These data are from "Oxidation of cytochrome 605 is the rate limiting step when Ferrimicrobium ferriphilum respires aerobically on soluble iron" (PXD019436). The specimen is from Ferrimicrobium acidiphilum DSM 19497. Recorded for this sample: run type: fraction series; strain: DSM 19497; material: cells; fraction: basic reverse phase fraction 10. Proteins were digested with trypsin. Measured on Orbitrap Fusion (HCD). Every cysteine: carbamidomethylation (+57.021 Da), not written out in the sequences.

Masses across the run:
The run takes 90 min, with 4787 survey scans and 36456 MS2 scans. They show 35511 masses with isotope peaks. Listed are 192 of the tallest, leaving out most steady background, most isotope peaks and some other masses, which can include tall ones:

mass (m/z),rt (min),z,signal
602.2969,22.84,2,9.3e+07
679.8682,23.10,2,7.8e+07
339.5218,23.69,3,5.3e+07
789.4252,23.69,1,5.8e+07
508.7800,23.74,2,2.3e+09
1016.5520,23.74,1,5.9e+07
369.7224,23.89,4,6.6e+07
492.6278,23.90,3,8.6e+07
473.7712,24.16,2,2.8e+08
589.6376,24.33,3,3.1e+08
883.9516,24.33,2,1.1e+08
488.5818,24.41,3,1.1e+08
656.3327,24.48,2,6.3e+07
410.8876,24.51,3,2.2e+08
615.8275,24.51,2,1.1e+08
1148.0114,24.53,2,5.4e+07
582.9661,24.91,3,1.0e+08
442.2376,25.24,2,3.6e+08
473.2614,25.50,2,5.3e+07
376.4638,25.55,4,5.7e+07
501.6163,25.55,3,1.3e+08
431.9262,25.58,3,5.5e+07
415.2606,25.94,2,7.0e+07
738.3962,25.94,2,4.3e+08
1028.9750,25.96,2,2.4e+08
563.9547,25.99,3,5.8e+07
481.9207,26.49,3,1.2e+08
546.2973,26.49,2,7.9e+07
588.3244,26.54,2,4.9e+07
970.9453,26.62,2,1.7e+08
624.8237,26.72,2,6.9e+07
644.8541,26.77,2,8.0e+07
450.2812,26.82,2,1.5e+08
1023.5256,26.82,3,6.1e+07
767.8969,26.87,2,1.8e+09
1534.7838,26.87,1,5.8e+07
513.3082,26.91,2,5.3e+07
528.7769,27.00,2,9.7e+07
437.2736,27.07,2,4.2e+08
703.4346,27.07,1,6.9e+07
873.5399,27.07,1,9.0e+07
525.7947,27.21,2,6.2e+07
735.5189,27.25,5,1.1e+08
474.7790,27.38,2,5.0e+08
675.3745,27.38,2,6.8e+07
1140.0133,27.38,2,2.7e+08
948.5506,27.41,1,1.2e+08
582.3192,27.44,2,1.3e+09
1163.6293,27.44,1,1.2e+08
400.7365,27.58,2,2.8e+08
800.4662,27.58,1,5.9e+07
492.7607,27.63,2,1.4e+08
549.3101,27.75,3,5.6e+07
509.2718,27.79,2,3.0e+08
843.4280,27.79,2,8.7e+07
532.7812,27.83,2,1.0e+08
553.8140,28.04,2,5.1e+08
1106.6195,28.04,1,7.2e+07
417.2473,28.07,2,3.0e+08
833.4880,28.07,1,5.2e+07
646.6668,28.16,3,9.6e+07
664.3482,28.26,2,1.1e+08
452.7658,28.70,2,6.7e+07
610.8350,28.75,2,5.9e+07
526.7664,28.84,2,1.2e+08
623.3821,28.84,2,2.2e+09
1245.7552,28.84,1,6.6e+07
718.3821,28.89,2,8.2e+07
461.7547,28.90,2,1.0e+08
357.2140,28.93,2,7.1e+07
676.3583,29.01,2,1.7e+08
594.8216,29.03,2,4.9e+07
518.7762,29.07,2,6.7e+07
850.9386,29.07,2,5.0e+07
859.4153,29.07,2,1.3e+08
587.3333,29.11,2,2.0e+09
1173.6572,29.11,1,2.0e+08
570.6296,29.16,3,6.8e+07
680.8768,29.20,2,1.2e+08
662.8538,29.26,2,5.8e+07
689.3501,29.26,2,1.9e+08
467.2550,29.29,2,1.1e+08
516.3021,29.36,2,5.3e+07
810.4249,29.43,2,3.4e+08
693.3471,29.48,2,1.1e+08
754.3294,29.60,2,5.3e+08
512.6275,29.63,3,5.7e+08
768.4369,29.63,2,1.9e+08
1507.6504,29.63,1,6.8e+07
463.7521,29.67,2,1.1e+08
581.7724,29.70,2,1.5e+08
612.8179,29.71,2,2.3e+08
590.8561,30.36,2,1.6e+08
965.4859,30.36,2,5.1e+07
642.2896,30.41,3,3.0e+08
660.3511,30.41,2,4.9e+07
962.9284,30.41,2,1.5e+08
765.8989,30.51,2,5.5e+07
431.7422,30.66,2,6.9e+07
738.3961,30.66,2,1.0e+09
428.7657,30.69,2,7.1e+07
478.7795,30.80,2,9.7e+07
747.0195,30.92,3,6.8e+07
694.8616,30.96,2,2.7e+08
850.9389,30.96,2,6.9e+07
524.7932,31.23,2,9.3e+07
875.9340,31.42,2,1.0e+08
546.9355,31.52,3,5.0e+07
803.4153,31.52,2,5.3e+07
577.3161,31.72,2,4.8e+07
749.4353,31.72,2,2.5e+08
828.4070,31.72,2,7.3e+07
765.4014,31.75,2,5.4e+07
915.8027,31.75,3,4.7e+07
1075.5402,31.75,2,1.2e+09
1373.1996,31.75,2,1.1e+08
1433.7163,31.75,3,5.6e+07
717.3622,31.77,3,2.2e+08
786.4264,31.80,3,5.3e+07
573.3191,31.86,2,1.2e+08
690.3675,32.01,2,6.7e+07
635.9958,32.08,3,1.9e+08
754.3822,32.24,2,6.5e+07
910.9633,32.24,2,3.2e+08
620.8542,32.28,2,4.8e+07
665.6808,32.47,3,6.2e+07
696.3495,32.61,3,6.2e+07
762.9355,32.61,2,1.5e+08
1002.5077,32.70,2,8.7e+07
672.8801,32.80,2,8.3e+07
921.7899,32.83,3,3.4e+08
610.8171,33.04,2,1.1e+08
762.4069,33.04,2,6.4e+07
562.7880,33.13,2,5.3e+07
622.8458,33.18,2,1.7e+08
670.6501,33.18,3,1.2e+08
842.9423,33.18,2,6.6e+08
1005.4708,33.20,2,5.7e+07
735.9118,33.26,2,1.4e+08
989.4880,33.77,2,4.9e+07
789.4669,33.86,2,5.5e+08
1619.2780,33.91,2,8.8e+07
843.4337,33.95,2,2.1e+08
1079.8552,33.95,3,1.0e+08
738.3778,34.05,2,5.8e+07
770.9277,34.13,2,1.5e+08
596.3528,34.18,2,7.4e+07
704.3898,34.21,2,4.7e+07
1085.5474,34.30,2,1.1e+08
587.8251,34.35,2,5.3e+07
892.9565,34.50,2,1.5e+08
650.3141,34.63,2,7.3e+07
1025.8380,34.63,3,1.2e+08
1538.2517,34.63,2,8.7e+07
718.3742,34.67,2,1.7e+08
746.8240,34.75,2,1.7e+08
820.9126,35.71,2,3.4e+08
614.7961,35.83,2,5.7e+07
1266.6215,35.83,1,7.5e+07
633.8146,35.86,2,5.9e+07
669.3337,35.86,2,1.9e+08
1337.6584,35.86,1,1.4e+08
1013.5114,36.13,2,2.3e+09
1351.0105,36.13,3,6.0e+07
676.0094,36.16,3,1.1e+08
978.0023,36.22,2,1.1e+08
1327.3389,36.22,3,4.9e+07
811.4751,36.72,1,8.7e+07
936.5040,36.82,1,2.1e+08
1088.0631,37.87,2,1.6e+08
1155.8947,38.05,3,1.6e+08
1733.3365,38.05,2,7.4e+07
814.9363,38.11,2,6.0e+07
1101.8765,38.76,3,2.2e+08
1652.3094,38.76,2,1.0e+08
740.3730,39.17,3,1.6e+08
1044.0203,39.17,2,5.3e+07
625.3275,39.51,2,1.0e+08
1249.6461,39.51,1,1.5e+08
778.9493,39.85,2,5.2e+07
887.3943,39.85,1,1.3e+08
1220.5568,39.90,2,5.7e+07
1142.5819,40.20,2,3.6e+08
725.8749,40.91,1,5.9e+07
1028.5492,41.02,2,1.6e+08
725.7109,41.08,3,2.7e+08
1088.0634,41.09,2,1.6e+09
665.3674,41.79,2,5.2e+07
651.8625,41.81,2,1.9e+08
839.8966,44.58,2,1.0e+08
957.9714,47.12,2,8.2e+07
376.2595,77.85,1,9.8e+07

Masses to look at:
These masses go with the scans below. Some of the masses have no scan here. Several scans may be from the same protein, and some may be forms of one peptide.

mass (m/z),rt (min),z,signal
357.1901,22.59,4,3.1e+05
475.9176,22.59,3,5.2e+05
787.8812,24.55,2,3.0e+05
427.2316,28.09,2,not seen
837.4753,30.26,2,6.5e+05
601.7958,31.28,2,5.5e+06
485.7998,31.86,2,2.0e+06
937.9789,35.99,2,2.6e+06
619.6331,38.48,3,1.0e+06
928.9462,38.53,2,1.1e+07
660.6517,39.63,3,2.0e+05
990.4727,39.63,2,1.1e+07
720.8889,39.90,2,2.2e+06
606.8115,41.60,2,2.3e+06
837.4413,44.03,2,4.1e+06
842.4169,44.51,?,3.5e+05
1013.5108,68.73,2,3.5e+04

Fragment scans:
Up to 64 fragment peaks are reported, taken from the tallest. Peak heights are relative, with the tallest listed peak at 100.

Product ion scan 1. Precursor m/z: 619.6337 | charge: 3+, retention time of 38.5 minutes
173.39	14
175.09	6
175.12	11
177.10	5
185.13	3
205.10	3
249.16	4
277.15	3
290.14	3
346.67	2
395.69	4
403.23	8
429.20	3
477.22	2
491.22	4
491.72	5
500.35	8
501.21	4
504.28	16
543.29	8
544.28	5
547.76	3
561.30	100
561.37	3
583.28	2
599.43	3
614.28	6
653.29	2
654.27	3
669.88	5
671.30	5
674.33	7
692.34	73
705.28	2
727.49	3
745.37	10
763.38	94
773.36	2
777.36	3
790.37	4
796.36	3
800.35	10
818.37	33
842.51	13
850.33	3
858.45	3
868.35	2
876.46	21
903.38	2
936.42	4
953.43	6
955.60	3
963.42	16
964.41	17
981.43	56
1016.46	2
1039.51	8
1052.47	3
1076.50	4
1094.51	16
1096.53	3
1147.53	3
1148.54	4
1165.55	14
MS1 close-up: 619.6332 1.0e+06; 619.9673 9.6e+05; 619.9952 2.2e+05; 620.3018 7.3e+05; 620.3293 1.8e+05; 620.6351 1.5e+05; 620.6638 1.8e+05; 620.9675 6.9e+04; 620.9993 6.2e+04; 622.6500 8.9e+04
Putative peptide: IGEEGQGFYIAMGTLDR (prob. 99%)
Fragment annotation: 175.12 y1, 290.14 y2, 403.23 y3, 504.28 y4, 561.30 y5, 692.34 y6, 346.67 y6++, 763.38 y7, 876.46 y8, 1039.51 y9, 429.20 b4, 614.28 b6, 671.30 b7, 818.37 b8, 981.43 b9, 1094.51 b10, 1165.55 b11, 543.29 y5-H2O, 674.33 y6-H2O, 745.37 y7-H2O, 858.45 y8-H2O, 653.29 b7-H2O, 654.27 b7-NH3, 800.35 b8-H2O, 963.42 b9-H2O, 1076.50 b10-H2O, 1147.53 b11-H2O, 790.37 a8, 953.43 a9, 185.13 IA internal, 249.16 YI-CO internal, 277.15 YI internal, 1148.54 b11-H2O isotope
Probable second peptide in the scan: GFEGEPTNAIDQVILVR, charge 3, m/z 620.00; its peaks: 205.10 b2, 500.35 y4, 842.51 y7, 903.38 b9, 955.60 y8

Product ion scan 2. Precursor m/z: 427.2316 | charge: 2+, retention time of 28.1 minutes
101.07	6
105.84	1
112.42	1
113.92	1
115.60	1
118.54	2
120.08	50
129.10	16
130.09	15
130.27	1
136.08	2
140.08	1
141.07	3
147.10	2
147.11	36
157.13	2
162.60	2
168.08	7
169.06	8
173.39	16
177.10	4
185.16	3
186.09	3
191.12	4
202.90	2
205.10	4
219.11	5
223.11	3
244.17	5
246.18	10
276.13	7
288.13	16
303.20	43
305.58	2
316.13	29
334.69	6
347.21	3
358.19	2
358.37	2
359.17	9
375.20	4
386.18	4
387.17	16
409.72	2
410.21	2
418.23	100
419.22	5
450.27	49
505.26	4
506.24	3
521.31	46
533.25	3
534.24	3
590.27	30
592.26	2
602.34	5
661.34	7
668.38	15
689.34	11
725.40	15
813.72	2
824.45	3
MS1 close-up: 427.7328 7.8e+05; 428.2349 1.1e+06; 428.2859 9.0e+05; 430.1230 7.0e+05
Putative peptide: QGFAFGVK (prob. 99%)
Fragment annotation: 147.11 y1, 246.18 y2, 303.20 y3, 450.27 y4, 521.31 y5, 668.38 y6, 334.69 y6++, 725.40 y7, 186.09 b2, 129.10 y1-H2O, 130.09 y1-NH3, 168.08 b2-H2O, 169.06 b2-NH3, 316.13 b3-NH3, 386.18 b4-H2O, 387.17 b4-NH3, 533.25 b5-H2O, 590.27 b6-H2O, 689.34 b7-H2O, 101.07 a1, 418.23 precursor-H2O++, 177.10 GF-CO internal, 191.12 FA-CO internal, 205.10 GF internal, 219.11 FA internal, 276.13 GFA internal, 375.20 AFGV internal, 120.08 imm F

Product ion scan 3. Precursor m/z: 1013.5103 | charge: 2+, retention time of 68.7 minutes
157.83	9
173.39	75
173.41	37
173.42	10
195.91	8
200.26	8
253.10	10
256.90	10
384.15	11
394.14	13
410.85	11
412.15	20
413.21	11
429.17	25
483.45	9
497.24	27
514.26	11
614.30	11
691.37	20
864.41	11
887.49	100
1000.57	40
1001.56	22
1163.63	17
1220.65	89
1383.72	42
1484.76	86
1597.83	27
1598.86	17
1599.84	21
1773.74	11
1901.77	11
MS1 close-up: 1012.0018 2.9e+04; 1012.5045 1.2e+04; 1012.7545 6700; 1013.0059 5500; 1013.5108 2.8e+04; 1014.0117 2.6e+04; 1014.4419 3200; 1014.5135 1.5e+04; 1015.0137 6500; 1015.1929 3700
Putative peptide: unassigned

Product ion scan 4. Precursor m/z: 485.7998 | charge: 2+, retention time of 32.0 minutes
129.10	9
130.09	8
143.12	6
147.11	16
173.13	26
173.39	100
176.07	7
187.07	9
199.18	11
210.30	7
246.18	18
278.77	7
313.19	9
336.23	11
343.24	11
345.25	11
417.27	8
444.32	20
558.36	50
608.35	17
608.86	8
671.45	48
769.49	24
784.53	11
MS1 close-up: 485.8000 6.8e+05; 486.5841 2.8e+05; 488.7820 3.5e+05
Putative peptide: EGLLNVVVK (prob. 99%)
Fragment annotation: 147.11 y1, 246.18 y2, 345.25 y3, 444.32 y4, 558.36 y5, 671.45 y6, 336.23 y6++, 784.53 y7, 187.07 b2, 129.10 y1-H2O, 130.09 y1-NH3, 608.35 b6-H2O, 313.19 NVV internal

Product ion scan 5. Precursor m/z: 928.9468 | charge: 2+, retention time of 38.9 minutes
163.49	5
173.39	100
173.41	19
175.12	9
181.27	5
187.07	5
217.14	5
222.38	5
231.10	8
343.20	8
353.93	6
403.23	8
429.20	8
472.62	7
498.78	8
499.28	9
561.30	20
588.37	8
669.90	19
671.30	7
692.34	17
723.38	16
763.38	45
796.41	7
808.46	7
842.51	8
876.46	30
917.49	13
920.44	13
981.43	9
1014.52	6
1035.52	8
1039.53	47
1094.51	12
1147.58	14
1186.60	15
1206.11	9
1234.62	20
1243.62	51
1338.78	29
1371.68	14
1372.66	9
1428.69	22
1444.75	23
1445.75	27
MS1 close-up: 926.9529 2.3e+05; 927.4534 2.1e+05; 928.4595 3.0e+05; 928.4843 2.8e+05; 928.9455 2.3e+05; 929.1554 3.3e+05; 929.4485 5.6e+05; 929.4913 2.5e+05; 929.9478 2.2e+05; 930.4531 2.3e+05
Same neutral mass as scan 1, in a different charge state and at about the same time. Shared peaks include scan 1's b10, y1, y3, y5, y6, y7, y8 and y9.
Putative peptide: IGEEGQGFYIAMGTLDR (prob. 99%)
Fragment annotation: 175.12 y1, 403.23 y3, 561.30 y5, 692.34 y6, 763.38 y7, 876.46 y8, 1039.53 y9, 1186.60 y10, 1243.62 y11, 1371.68 y12, 1428.69 y13, 429.20 b4, 671.30 b7, 981.43 b9, 1094.51 b10, 920.44 precursor-NH3++, 187.07 GE internal

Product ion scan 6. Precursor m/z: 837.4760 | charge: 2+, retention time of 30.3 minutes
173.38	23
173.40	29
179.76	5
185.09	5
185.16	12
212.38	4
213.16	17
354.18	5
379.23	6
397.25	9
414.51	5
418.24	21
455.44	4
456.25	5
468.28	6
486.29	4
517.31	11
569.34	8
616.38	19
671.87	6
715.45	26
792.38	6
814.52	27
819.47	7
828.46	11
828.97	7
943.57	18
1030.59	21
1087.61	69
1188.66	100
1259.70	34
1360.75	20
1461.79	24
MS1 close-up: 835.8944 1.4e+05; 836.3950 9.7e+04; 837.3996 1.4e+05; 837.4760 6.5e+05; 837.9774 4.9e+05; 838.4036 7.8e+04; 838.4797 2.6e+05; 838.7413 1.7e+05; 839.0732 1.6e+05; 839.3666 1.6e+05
Putative peptide: VLTTATGSEVVVVGSVR (prob. 99%)
Fragment annotation: 418.24 y4, 517.31 y5, 616.38 y6, 715.45 y7, 814.52 y8, 943.57 y9, 1030.59 y10, 1087.61 y11, 1188.66 y12, 1259.70 y13, 1360.75 y14, 1461.79 y15, 213.16 b2, 486.29 b5, 671.87 y14-H2O++, 397.25 b4-H2O, 468.28 b5-H2O, 185.16 a2

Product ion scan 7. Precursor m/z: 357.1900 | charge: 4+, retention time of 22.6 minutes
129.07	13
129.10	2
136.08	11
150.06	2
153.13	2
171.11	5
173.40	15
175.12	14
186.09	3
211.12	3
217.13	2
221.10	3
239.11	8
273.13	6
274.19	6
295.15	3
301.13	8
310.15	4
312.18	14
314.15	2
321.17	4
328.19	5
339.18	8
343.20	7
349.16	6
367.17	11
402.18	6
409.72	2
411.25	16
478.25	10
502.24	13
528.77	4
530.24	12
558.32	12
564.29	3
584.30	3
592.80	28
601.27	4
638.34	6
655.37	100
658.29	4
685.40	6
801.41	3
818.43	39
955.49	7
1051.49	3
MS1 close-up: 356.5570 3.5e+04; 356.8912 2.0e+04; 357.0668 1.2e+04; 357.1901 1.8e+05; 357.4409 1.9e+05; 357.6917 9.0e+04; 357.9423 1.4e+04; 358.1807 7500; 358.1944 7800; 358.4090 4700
Putative peptide: LGAGATHYPFVHR (prob. 99%)
Fragment annotation: 175.12 y1, 312.18 y2, 411.25 y3, 558.32 y4, 655.37 y5, 328.19 y5++, 818.43 y6, 409.72 y6++, 955.49 y7, 478.25 y7++, 528.77 y8++, 564.29 y9++, 592.80 y10++, 171.11 b2, 295.15 y2-NH3, 638.34 y5-NH3, 801.41 y6-NH3, 584.30 y10-NH3++, 129.07 GA internal, 186.09 GAG internal, 211.12 TH-CO internal, 221.10 TH-H2O internal, 239.11 TH internal, 273.13 HY-CO internal, 301.13 HY internal, 310.15 ATH internal, 367.17 GATH internal, 402.18 THY internal, 136.08 imm Y

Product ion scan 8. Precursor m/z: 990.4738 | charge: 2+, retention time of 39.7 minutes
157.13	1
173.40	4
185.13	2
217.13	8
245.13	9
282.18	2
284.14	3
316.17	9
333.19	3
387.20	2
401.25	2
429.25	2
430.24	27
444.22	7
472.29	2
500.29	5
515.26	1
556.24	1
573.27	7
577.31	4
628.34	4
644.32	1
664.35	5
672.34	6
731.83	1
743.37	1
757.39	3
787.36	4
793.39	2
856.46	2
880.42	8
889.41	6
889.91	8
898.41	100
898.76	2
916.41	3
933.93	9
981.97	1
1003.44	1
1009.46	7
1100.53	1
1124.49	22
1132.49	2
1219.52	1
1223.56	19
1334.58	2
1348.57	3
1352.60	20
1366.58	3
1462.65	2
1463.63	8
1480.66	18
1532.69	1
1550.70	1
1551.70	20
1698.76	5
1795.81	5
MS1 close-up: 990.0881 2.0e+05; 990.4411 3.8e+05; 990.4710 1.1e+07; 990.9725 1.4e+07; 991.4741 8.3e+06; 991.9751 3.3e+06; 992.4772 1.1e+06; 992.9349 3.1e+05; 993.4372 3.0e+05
Putative peptide: IAPFAQEVDESESFPWK (prob. 99%)
Fragment annotation: 333.19 y2, 430.24 y3, 577.31 y4, 664.35 y5, 793.39 y6, 880.42 y7, 1009.46 y8, 1124.49 y9, 1223.56 y10, 1352.60 y11, 1480.66 y12, 1551.70 y13, 1698.76 y14, 1795.81 y15, 898.41 y15++, 933.93 y16++, 185.13 b2, 282.18 b3, 429.25 b4, 500.29 b5, 628.34 b6, 757.39 b7, 856.46 b8, 1100.53 b10, 1550.70 b14, 316.17 y2-NH3, 1334.58 y11-H2O, 1462.65 y12-H2O, 1463.63 y12-NH3, 731.83 y12-H2O++, 889.41 y15-H2O++, 889.91 y15-NH3++, 1532.69 b14-H2O, 157.13 a2, 401.25 a4, 472.29 a5, 981.97 precursor-NH3++, 217.13 PF-CO internal, 245.13 PF internal, 284.14 PW internal, 387.20 APFA internal, 444.22 PFAQ internal, 573.27 PFAQE internal, 672.34 PFAQEV internal

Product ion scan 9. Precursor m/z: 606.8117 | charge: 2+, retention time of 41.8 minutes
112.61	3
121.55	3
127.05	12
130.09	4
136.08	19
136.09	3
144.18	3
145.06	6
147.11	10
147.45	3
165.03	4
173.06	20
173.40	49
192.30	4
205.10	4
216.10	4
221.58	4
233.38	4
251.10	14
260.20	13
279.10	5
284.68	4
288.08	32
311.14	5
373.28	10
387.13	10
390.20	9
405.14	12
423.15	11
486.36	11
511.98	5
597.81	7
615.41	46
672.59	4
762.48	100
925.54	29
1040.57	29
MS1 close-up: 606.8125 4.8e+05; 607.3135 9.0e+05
Putative peptide: GDDYFELLLK (prob. 99%)
Fragment annotation: 147.11 y1, 260.20 y2, 373.28 y3, 486.36 y4, 615.41 y5, 762.48 y6, 925.54 y7, 1040.57 y8, 173.06 b2, 288.08 b3, 130.09 y1-NH3, 145.06 a2, 597.81 precursor-H2O++, 251.10 DY-CO internal, 279.10 DY internal, 390.20 FEL internal, 136.08 imm Y

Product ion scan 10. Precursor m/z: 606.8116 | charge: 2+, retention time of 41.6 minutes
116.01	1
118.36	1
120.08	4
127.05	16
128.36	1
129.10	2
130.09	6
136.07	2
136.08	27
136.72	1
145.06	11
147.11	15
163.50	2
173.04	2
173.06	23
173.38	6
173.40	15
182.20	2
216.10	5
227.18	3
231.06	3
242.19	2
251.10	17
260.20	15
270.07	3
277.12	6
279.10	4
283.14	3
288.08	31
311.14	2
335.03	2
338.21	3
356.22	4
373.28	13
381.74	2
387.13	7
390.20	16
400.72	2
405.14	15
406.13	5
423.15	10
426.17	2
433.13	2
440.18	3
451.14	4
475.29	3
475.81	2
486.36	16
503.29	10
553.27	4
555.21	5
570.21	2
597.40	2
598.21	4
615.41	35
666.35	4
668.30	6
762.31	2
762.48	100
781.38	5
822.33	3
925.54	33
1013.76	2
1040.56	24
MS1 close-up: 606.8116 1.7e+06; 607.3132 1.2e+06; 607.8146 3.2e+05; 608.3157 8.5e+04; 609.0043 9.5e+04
The same precursor as scan 9 and at about the same time. Shared peaks include scan 9's y1, y2, y3, y4, y5, y6, y7 and y8.
Putative peptide: GDDYFELLLK (prob. 99%)
Fragment annotation: 147.11 y1, 260.20 y2, 373.28 y3, 486.36 y4, 615.41 y5, 762.48 y6, 381.74 y6++, 925.54 y7, 1040.56 y8, 173.06 b2, 288.08 b3, 451.14 b4, 598.21 b5, 129.10 y1-H2O, 130.09 y1-NH3, 242.19 y2-H2O, 597.40 y5-H2O, 270.07 b3-H2O, 433.13 b4-H2O, 822.33 b7-H2O, 145.06 a2, 423.15 a4, 570.21 a5, 227.18 LL internal, 231.06 DD internal, 251.10 DY-CO internal, 277.12 FE internal, 279.10 DY internal, 283.14 YF-CO internal, 311.14 YF internal, 338.21 ELL-H2O internal, 356.22 ELL internal, 390.20 FEL internal, 440.18 YFE internal, 503.29 FELL internal, 555.21 DYFE internal, 120.08 imm F, 136.08 imm Y

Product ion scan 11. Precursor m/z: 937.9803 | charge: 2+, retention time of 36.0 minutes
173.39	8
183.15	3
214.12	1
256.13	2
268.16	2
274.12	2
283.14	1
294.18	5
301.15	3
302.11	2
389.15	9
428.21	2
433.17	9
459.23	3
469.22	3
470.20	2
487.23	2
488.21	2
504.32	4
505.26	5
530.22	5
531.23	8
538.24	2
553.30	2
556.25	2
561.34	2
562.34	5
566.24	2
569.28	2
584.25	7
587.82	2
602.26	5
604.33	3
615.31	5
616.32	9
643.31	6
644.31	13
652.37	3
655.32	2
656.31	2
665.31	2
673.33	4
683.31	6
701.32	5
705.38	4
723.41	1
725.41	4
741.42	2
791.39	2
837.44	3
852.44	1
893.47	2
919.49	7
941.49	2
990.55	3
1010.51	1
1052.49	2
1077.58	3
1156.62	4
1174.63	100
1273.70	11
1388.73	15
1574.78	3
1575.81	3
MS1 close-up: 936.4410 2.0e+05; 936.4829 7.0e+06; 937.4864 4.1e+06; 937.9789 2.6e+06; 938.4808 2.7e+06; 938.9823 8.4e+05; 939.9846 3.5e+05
Putative peptide: GGVSWDVPSATLTVAQ(deam)ASK (prob. 90%)
Fragment annotation: 505.26 y5, 604.33 y6, 705.38 y7, 919.49 y9, 990.55 y10, 1077.58 y11, 1174.63 y12, 587.82 y12++, 1273.70 y13, 1388.73 y14, 1574.78 y15, 214.12 b3, 301.15 b4, 487.23 b5, 602.26 b6, 701.32 b7, 1156.62 y12-H2O, 283.14 b4-H2O, 469.22 b5-H2O, 584.25 b6-H2O, 683.31 b7-H2O, 459.23 a5, 673.33 a7, 256.13 PSA internal, 274.12 SW internal, 302.11 WD internal, 389.15 SWD internal, 488.21 VSWD internal

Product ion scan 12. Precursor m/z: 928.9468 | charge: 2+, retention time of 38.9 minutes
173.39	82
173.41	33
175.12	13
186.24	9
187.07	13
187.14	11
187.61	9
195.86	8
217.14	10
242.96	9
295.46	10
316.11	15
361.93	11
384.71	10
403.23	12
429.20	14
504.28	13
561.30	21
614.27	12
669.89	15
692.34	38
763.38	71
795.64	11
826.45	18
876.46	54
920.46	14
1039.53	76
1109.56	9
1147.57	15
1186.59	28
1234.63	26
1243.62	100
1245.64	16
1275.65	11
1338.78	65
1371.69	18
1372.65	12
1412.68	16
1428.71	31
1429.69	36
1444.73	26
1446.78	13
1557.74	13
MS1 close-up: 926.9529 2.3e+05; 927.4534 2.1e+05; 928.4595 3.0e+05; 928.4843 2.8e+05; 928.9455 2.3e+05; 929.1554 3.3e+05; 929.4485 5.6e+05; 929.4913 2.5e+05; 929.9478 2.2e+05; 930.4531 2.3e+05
The same precursor as scan 5 and at about the same time. The peaks in common include that scan's y6, y7, y8, y9, y10, y11, y12 and y13.
Putative peptide: IGEEGQGFYIAMGTLDR (prob. 99%)
Fragment annotation: 175.12 y1, 403.23 y3, 504.28 y4, 561.30 y5, 692.34 y6, 763.38 y7, 876.46 y8, 1039.53 y9, 1186.59 y10, 1243.62 y11, 1371.69 y12, 1428.71 y13, 1557.74 y14, 429.20 b4, 187.07 GE internal, 316.11 GEE internal

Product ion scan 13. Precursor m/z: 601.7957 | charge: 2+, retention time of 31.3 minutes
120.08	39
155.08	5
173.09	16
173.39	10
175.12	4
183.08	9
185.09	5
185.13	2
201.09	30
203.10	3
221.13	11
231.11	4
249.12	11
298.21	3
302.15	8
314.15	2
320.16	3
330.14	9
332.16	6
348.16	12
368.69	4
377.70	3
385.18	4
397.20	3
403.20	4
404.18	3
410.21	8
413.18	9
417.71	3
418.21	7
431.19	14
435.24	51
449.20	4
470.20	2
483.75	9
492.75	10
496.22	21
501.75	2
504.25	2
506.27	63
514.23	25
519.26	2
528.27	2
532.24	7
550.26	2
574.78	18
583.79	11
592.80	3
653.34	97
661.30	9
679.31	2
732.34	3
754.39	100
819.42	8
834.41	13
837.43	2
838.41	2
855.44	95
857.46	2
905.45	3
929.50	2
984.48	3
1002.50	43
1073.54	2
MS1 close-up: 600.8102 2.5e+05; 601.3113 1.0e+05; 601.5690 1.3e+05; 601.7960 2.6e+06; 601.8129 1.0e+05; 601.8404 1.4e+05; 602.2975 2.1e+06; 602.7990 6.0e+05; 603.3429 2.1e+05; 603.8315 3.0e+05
Putative peptide: EAFTTFAPYR (prob. 99%)
Fragment annotation: 175.12 y1, 435.24 y3, 506.27 y4, 653.34 y5, 754.39 y6, 377.70 y6++, 855.44 y7, 1002.50 y8, 501.75 y8++, 1073.54 y9, 201.09 b2, 348.16 b3, 449.20 b4, 418.21 y3-NH3, 368.69 y6-H2O++, 837.43 y7-H2O, 838.41 y7-NH3, 492.75 y8-H2O++, 528.27 y9-H2O++, 183.08 b2-H2O, 330.14 b3-H2O, 431.19 b4-H2O, 532.24 b5-H2O, 679.31 b6-H2O, 173.09 a2, 320.16 a3, 185.09 TT-H2O internal, 203.10 TT internal, 221.13 FT-CO internal, 231.11 FT-H2O internal, 249.12 FT internal, 332.16 APY internal, 120.08 imm F

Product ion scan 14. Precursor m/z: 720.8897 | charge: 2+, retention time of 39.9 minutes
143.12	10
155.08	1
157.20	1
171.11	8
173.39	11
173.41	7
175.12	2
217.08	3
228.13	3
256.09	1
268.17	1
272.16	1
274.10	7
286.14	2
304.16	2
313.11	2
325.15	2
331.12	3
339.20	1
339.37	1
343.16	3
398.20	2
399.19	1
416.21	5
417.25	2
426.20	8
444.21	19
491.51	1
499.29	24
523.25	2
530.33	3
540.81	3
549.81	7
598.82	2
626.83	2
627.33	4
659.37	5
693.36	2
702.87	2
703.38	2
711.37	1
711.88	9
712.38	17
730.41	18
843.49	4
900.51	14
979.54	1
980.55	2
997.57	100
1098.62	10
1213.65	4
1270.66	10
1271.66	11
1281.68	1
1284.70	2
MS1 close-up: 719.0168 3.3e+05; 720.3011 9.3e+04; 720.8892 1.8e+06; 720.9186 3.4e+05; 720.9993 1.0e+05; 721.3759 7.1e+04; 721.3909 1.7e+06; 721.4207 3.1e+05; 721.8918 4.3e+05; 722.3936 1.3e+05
Putative peptide: GLGDTPGLAELLER (prob. 99%)
Fragment annotation: 175.12 y1, 304.16 y2, 417.25 y3, 530.33 y4, 659.37 y5, 730.41 y6, 843.49 y7, 900.51 y8, 997.57 y9, 499.29 y9++, 1098.62 y10, 549.81 y10++, 1213.65 y11, 1270.66 y12, 171.11 b2, 228.13 b3, 343.16 b4, 444.21 b5, 711.37 b8, 540.81 y10-H2O++, 626.83 y12-H2O++, 325.15 b4-H2O, 426.20 b5-H2O, 523.25 b6-H2O, 693.36 b8-H2O, 143.12 a2, 416.21 a5, 711.88 precursor-H2O++, 155.08 PG internal, 217.08 DT internal, 268.17 PGL internal, 274.10 GDT internal, 286.14 LGD internal, 339.20 PGLA internal, 1271.66 y12 isotope

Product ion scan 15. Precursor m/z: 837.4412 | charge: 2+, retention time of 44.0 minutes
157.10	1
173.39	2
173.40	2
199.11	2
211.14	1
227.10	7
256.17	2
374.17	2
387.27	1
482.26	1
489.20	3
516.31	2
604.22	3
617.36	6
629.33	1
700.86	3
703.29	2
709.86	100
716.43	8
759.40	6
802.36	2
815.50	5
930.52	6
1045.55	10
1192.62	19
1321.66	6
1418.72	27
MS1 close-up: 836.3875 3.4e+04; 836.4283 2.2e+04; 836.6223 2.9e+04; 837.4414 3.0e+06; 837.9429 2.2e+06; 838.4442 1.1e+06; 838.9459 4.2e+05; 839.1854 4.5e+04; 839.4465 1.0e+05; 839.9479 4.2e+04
Putative peptide: VGVPEFDDVVTEVLR (prob. 99%)
Fragment annotation: 387.27 y3, 516.31 y4, 617.36 y5, 716.43 y6, 815.50 y7, 930.52 y8, 1045.55 y9, 1192.62 y10, 1321.66 y11, 1418.72 y12, 709.86 y12++, 759.40 y13++, 157.10 b2, 256.17 b3, 482.26 b5, 629.33 b6, 700.86 y12-H2O++, 199.11 PE-CO internal, 227.10 PE internal, 374.17 PEF internal, 489.20 PEFD internal, 604.22 PEFDD internal, 703.29 PEFDDV internal

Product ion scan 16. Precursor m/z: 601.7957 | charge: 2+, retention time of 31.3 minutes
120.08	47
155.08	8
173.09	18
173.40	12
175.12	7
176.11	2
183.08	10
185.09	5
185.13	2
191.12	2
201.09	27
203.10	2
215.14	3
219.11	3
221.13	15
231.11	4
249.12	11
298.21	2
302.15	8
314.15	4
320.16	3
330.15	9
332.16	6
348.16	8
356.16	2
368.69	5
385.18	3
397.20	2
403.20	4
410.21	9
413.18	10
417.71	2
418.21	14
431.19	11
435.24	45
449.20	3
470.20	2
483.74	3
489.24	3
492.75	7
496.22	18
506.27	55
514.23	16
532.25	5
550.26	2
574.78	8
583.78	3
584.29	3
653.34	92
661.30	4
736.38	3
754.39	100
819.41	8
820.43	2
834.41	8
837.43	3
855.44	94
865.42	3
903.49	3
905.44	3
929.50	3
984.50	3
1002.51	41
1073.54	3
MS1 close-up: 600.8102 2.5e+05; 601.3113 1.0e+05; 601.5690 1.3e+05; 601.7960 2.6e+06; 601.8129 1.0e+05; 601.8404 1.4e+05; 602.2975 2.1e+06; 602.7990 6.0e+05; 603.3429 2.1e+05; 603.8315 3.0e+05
The same precursor as scan 13 and at about the same time. Recurring here: scan 13's y1, y3, y4, y5, y6, y7, y8 and y9.
Putative peptide: EAFTTFAPYR (prob. 99%)
Fragment annotation: 175.12 y1, 435.24 y3, 506.27 y4, 653.34 y5, 754.39 y6, 855.44 y7, 1002.51 y8, 1073.54 y9, 201.09 b2, 348.16 b3, 449.20 b4, 418.21 y3-NH3, 489.24 y4-NH3, 736.38 y6-H2O, 368.69 y6-H2O++, 837.43 y7-H2O, 984.50 y8-H2O, 492.75 y8-H2O++, 183.08 b2-H2O, 330.15 b3-H2O, 431.19 b4-H2O, 532.25 b5-H2O, 173.09 a2, 320.16 a3, 185.09 TT-H2O internal, 191.12 AF-CO internal, 203.10 TT internal, 219.11 AF internal, 221.13 FT-CO internal, 231.11 FT-H2O internal, 249.12 FT internal, 332.16 APY internal, 120.08 imm F

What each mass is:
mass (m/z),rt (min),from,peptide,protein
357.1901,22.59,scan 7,LGAGATHYPFVHR,secF
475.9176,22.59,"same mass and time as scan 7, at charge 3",LGAGATHYPFVHR,secF
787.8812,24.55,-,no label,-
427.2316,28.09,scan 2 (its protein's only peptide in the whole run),QGFAFGVK,Regulatory protein UhpC (A0A0D8FYB8) (rests on one peptide)
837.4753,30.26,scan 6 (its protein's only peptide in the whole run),VLTTATGSEVVVVGSVR,Ycf48-like protein (A0A0D8FZ06) (rests on one peptide)
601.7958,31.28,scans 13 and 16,EAFTTFAPYR,fas6
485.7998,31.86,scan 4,EGLLNVVVK,gatA2
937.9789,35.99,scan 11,GGVSWDVPSATLTVAQ(deam)ASK,secF
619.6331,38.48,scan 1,IGEEGQGFYIAMGTLDR,acdA3
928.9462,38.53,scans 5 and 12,IGEEGQGFYIAMGTLDR,acdA3
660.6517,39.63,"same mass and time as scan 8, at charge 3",IAPFAQEVDESESFPWK,acdA3
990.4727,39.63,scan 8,IAPFAQEVDESESFPWK,acdA3
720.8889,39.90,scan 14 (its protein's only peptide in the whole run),GLGDTPGLAELLER,VWFA domain-containing protein (A0A0D8FTX2) (rests on one peptide)
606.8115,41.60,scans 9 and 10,GDDYFELLLK,fas6
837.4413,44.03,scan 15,VGVPEFDDVVTEVLR,gatA2
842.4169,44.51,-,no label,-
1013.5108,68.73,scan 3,no label,-

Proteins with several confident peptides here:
- Scans 1, 5, 8 and 12: 2 peptides of Acyl-CoA dehydrogenase (acdA3, A0A0D8FWK1). These scans cover residues 45-61 and 244-260 of its 402 residues.
- Scans 4 and 15: 2 peptides of Glutamyl-tRNA(Gln) amidotransferase subunit A (gatA2, A0A0D8FT49). These scans cover residues 15-23 and 193-207 of its 390 residues.
- Scans 7 and 11: 2 peptides of Protein-export membrane protein SecF (secF, A0A0D8FY72). These scans cover residues 37-49 and 81-99 of its 365 residues.
- Scans 9, 10, 13 and 16: 2 peptides of LOG family protein ORF6 in fasciation locus (fas6, A0A0D8FYU0). These scans cover residues 59-68 and 206-215 of its 337 residues.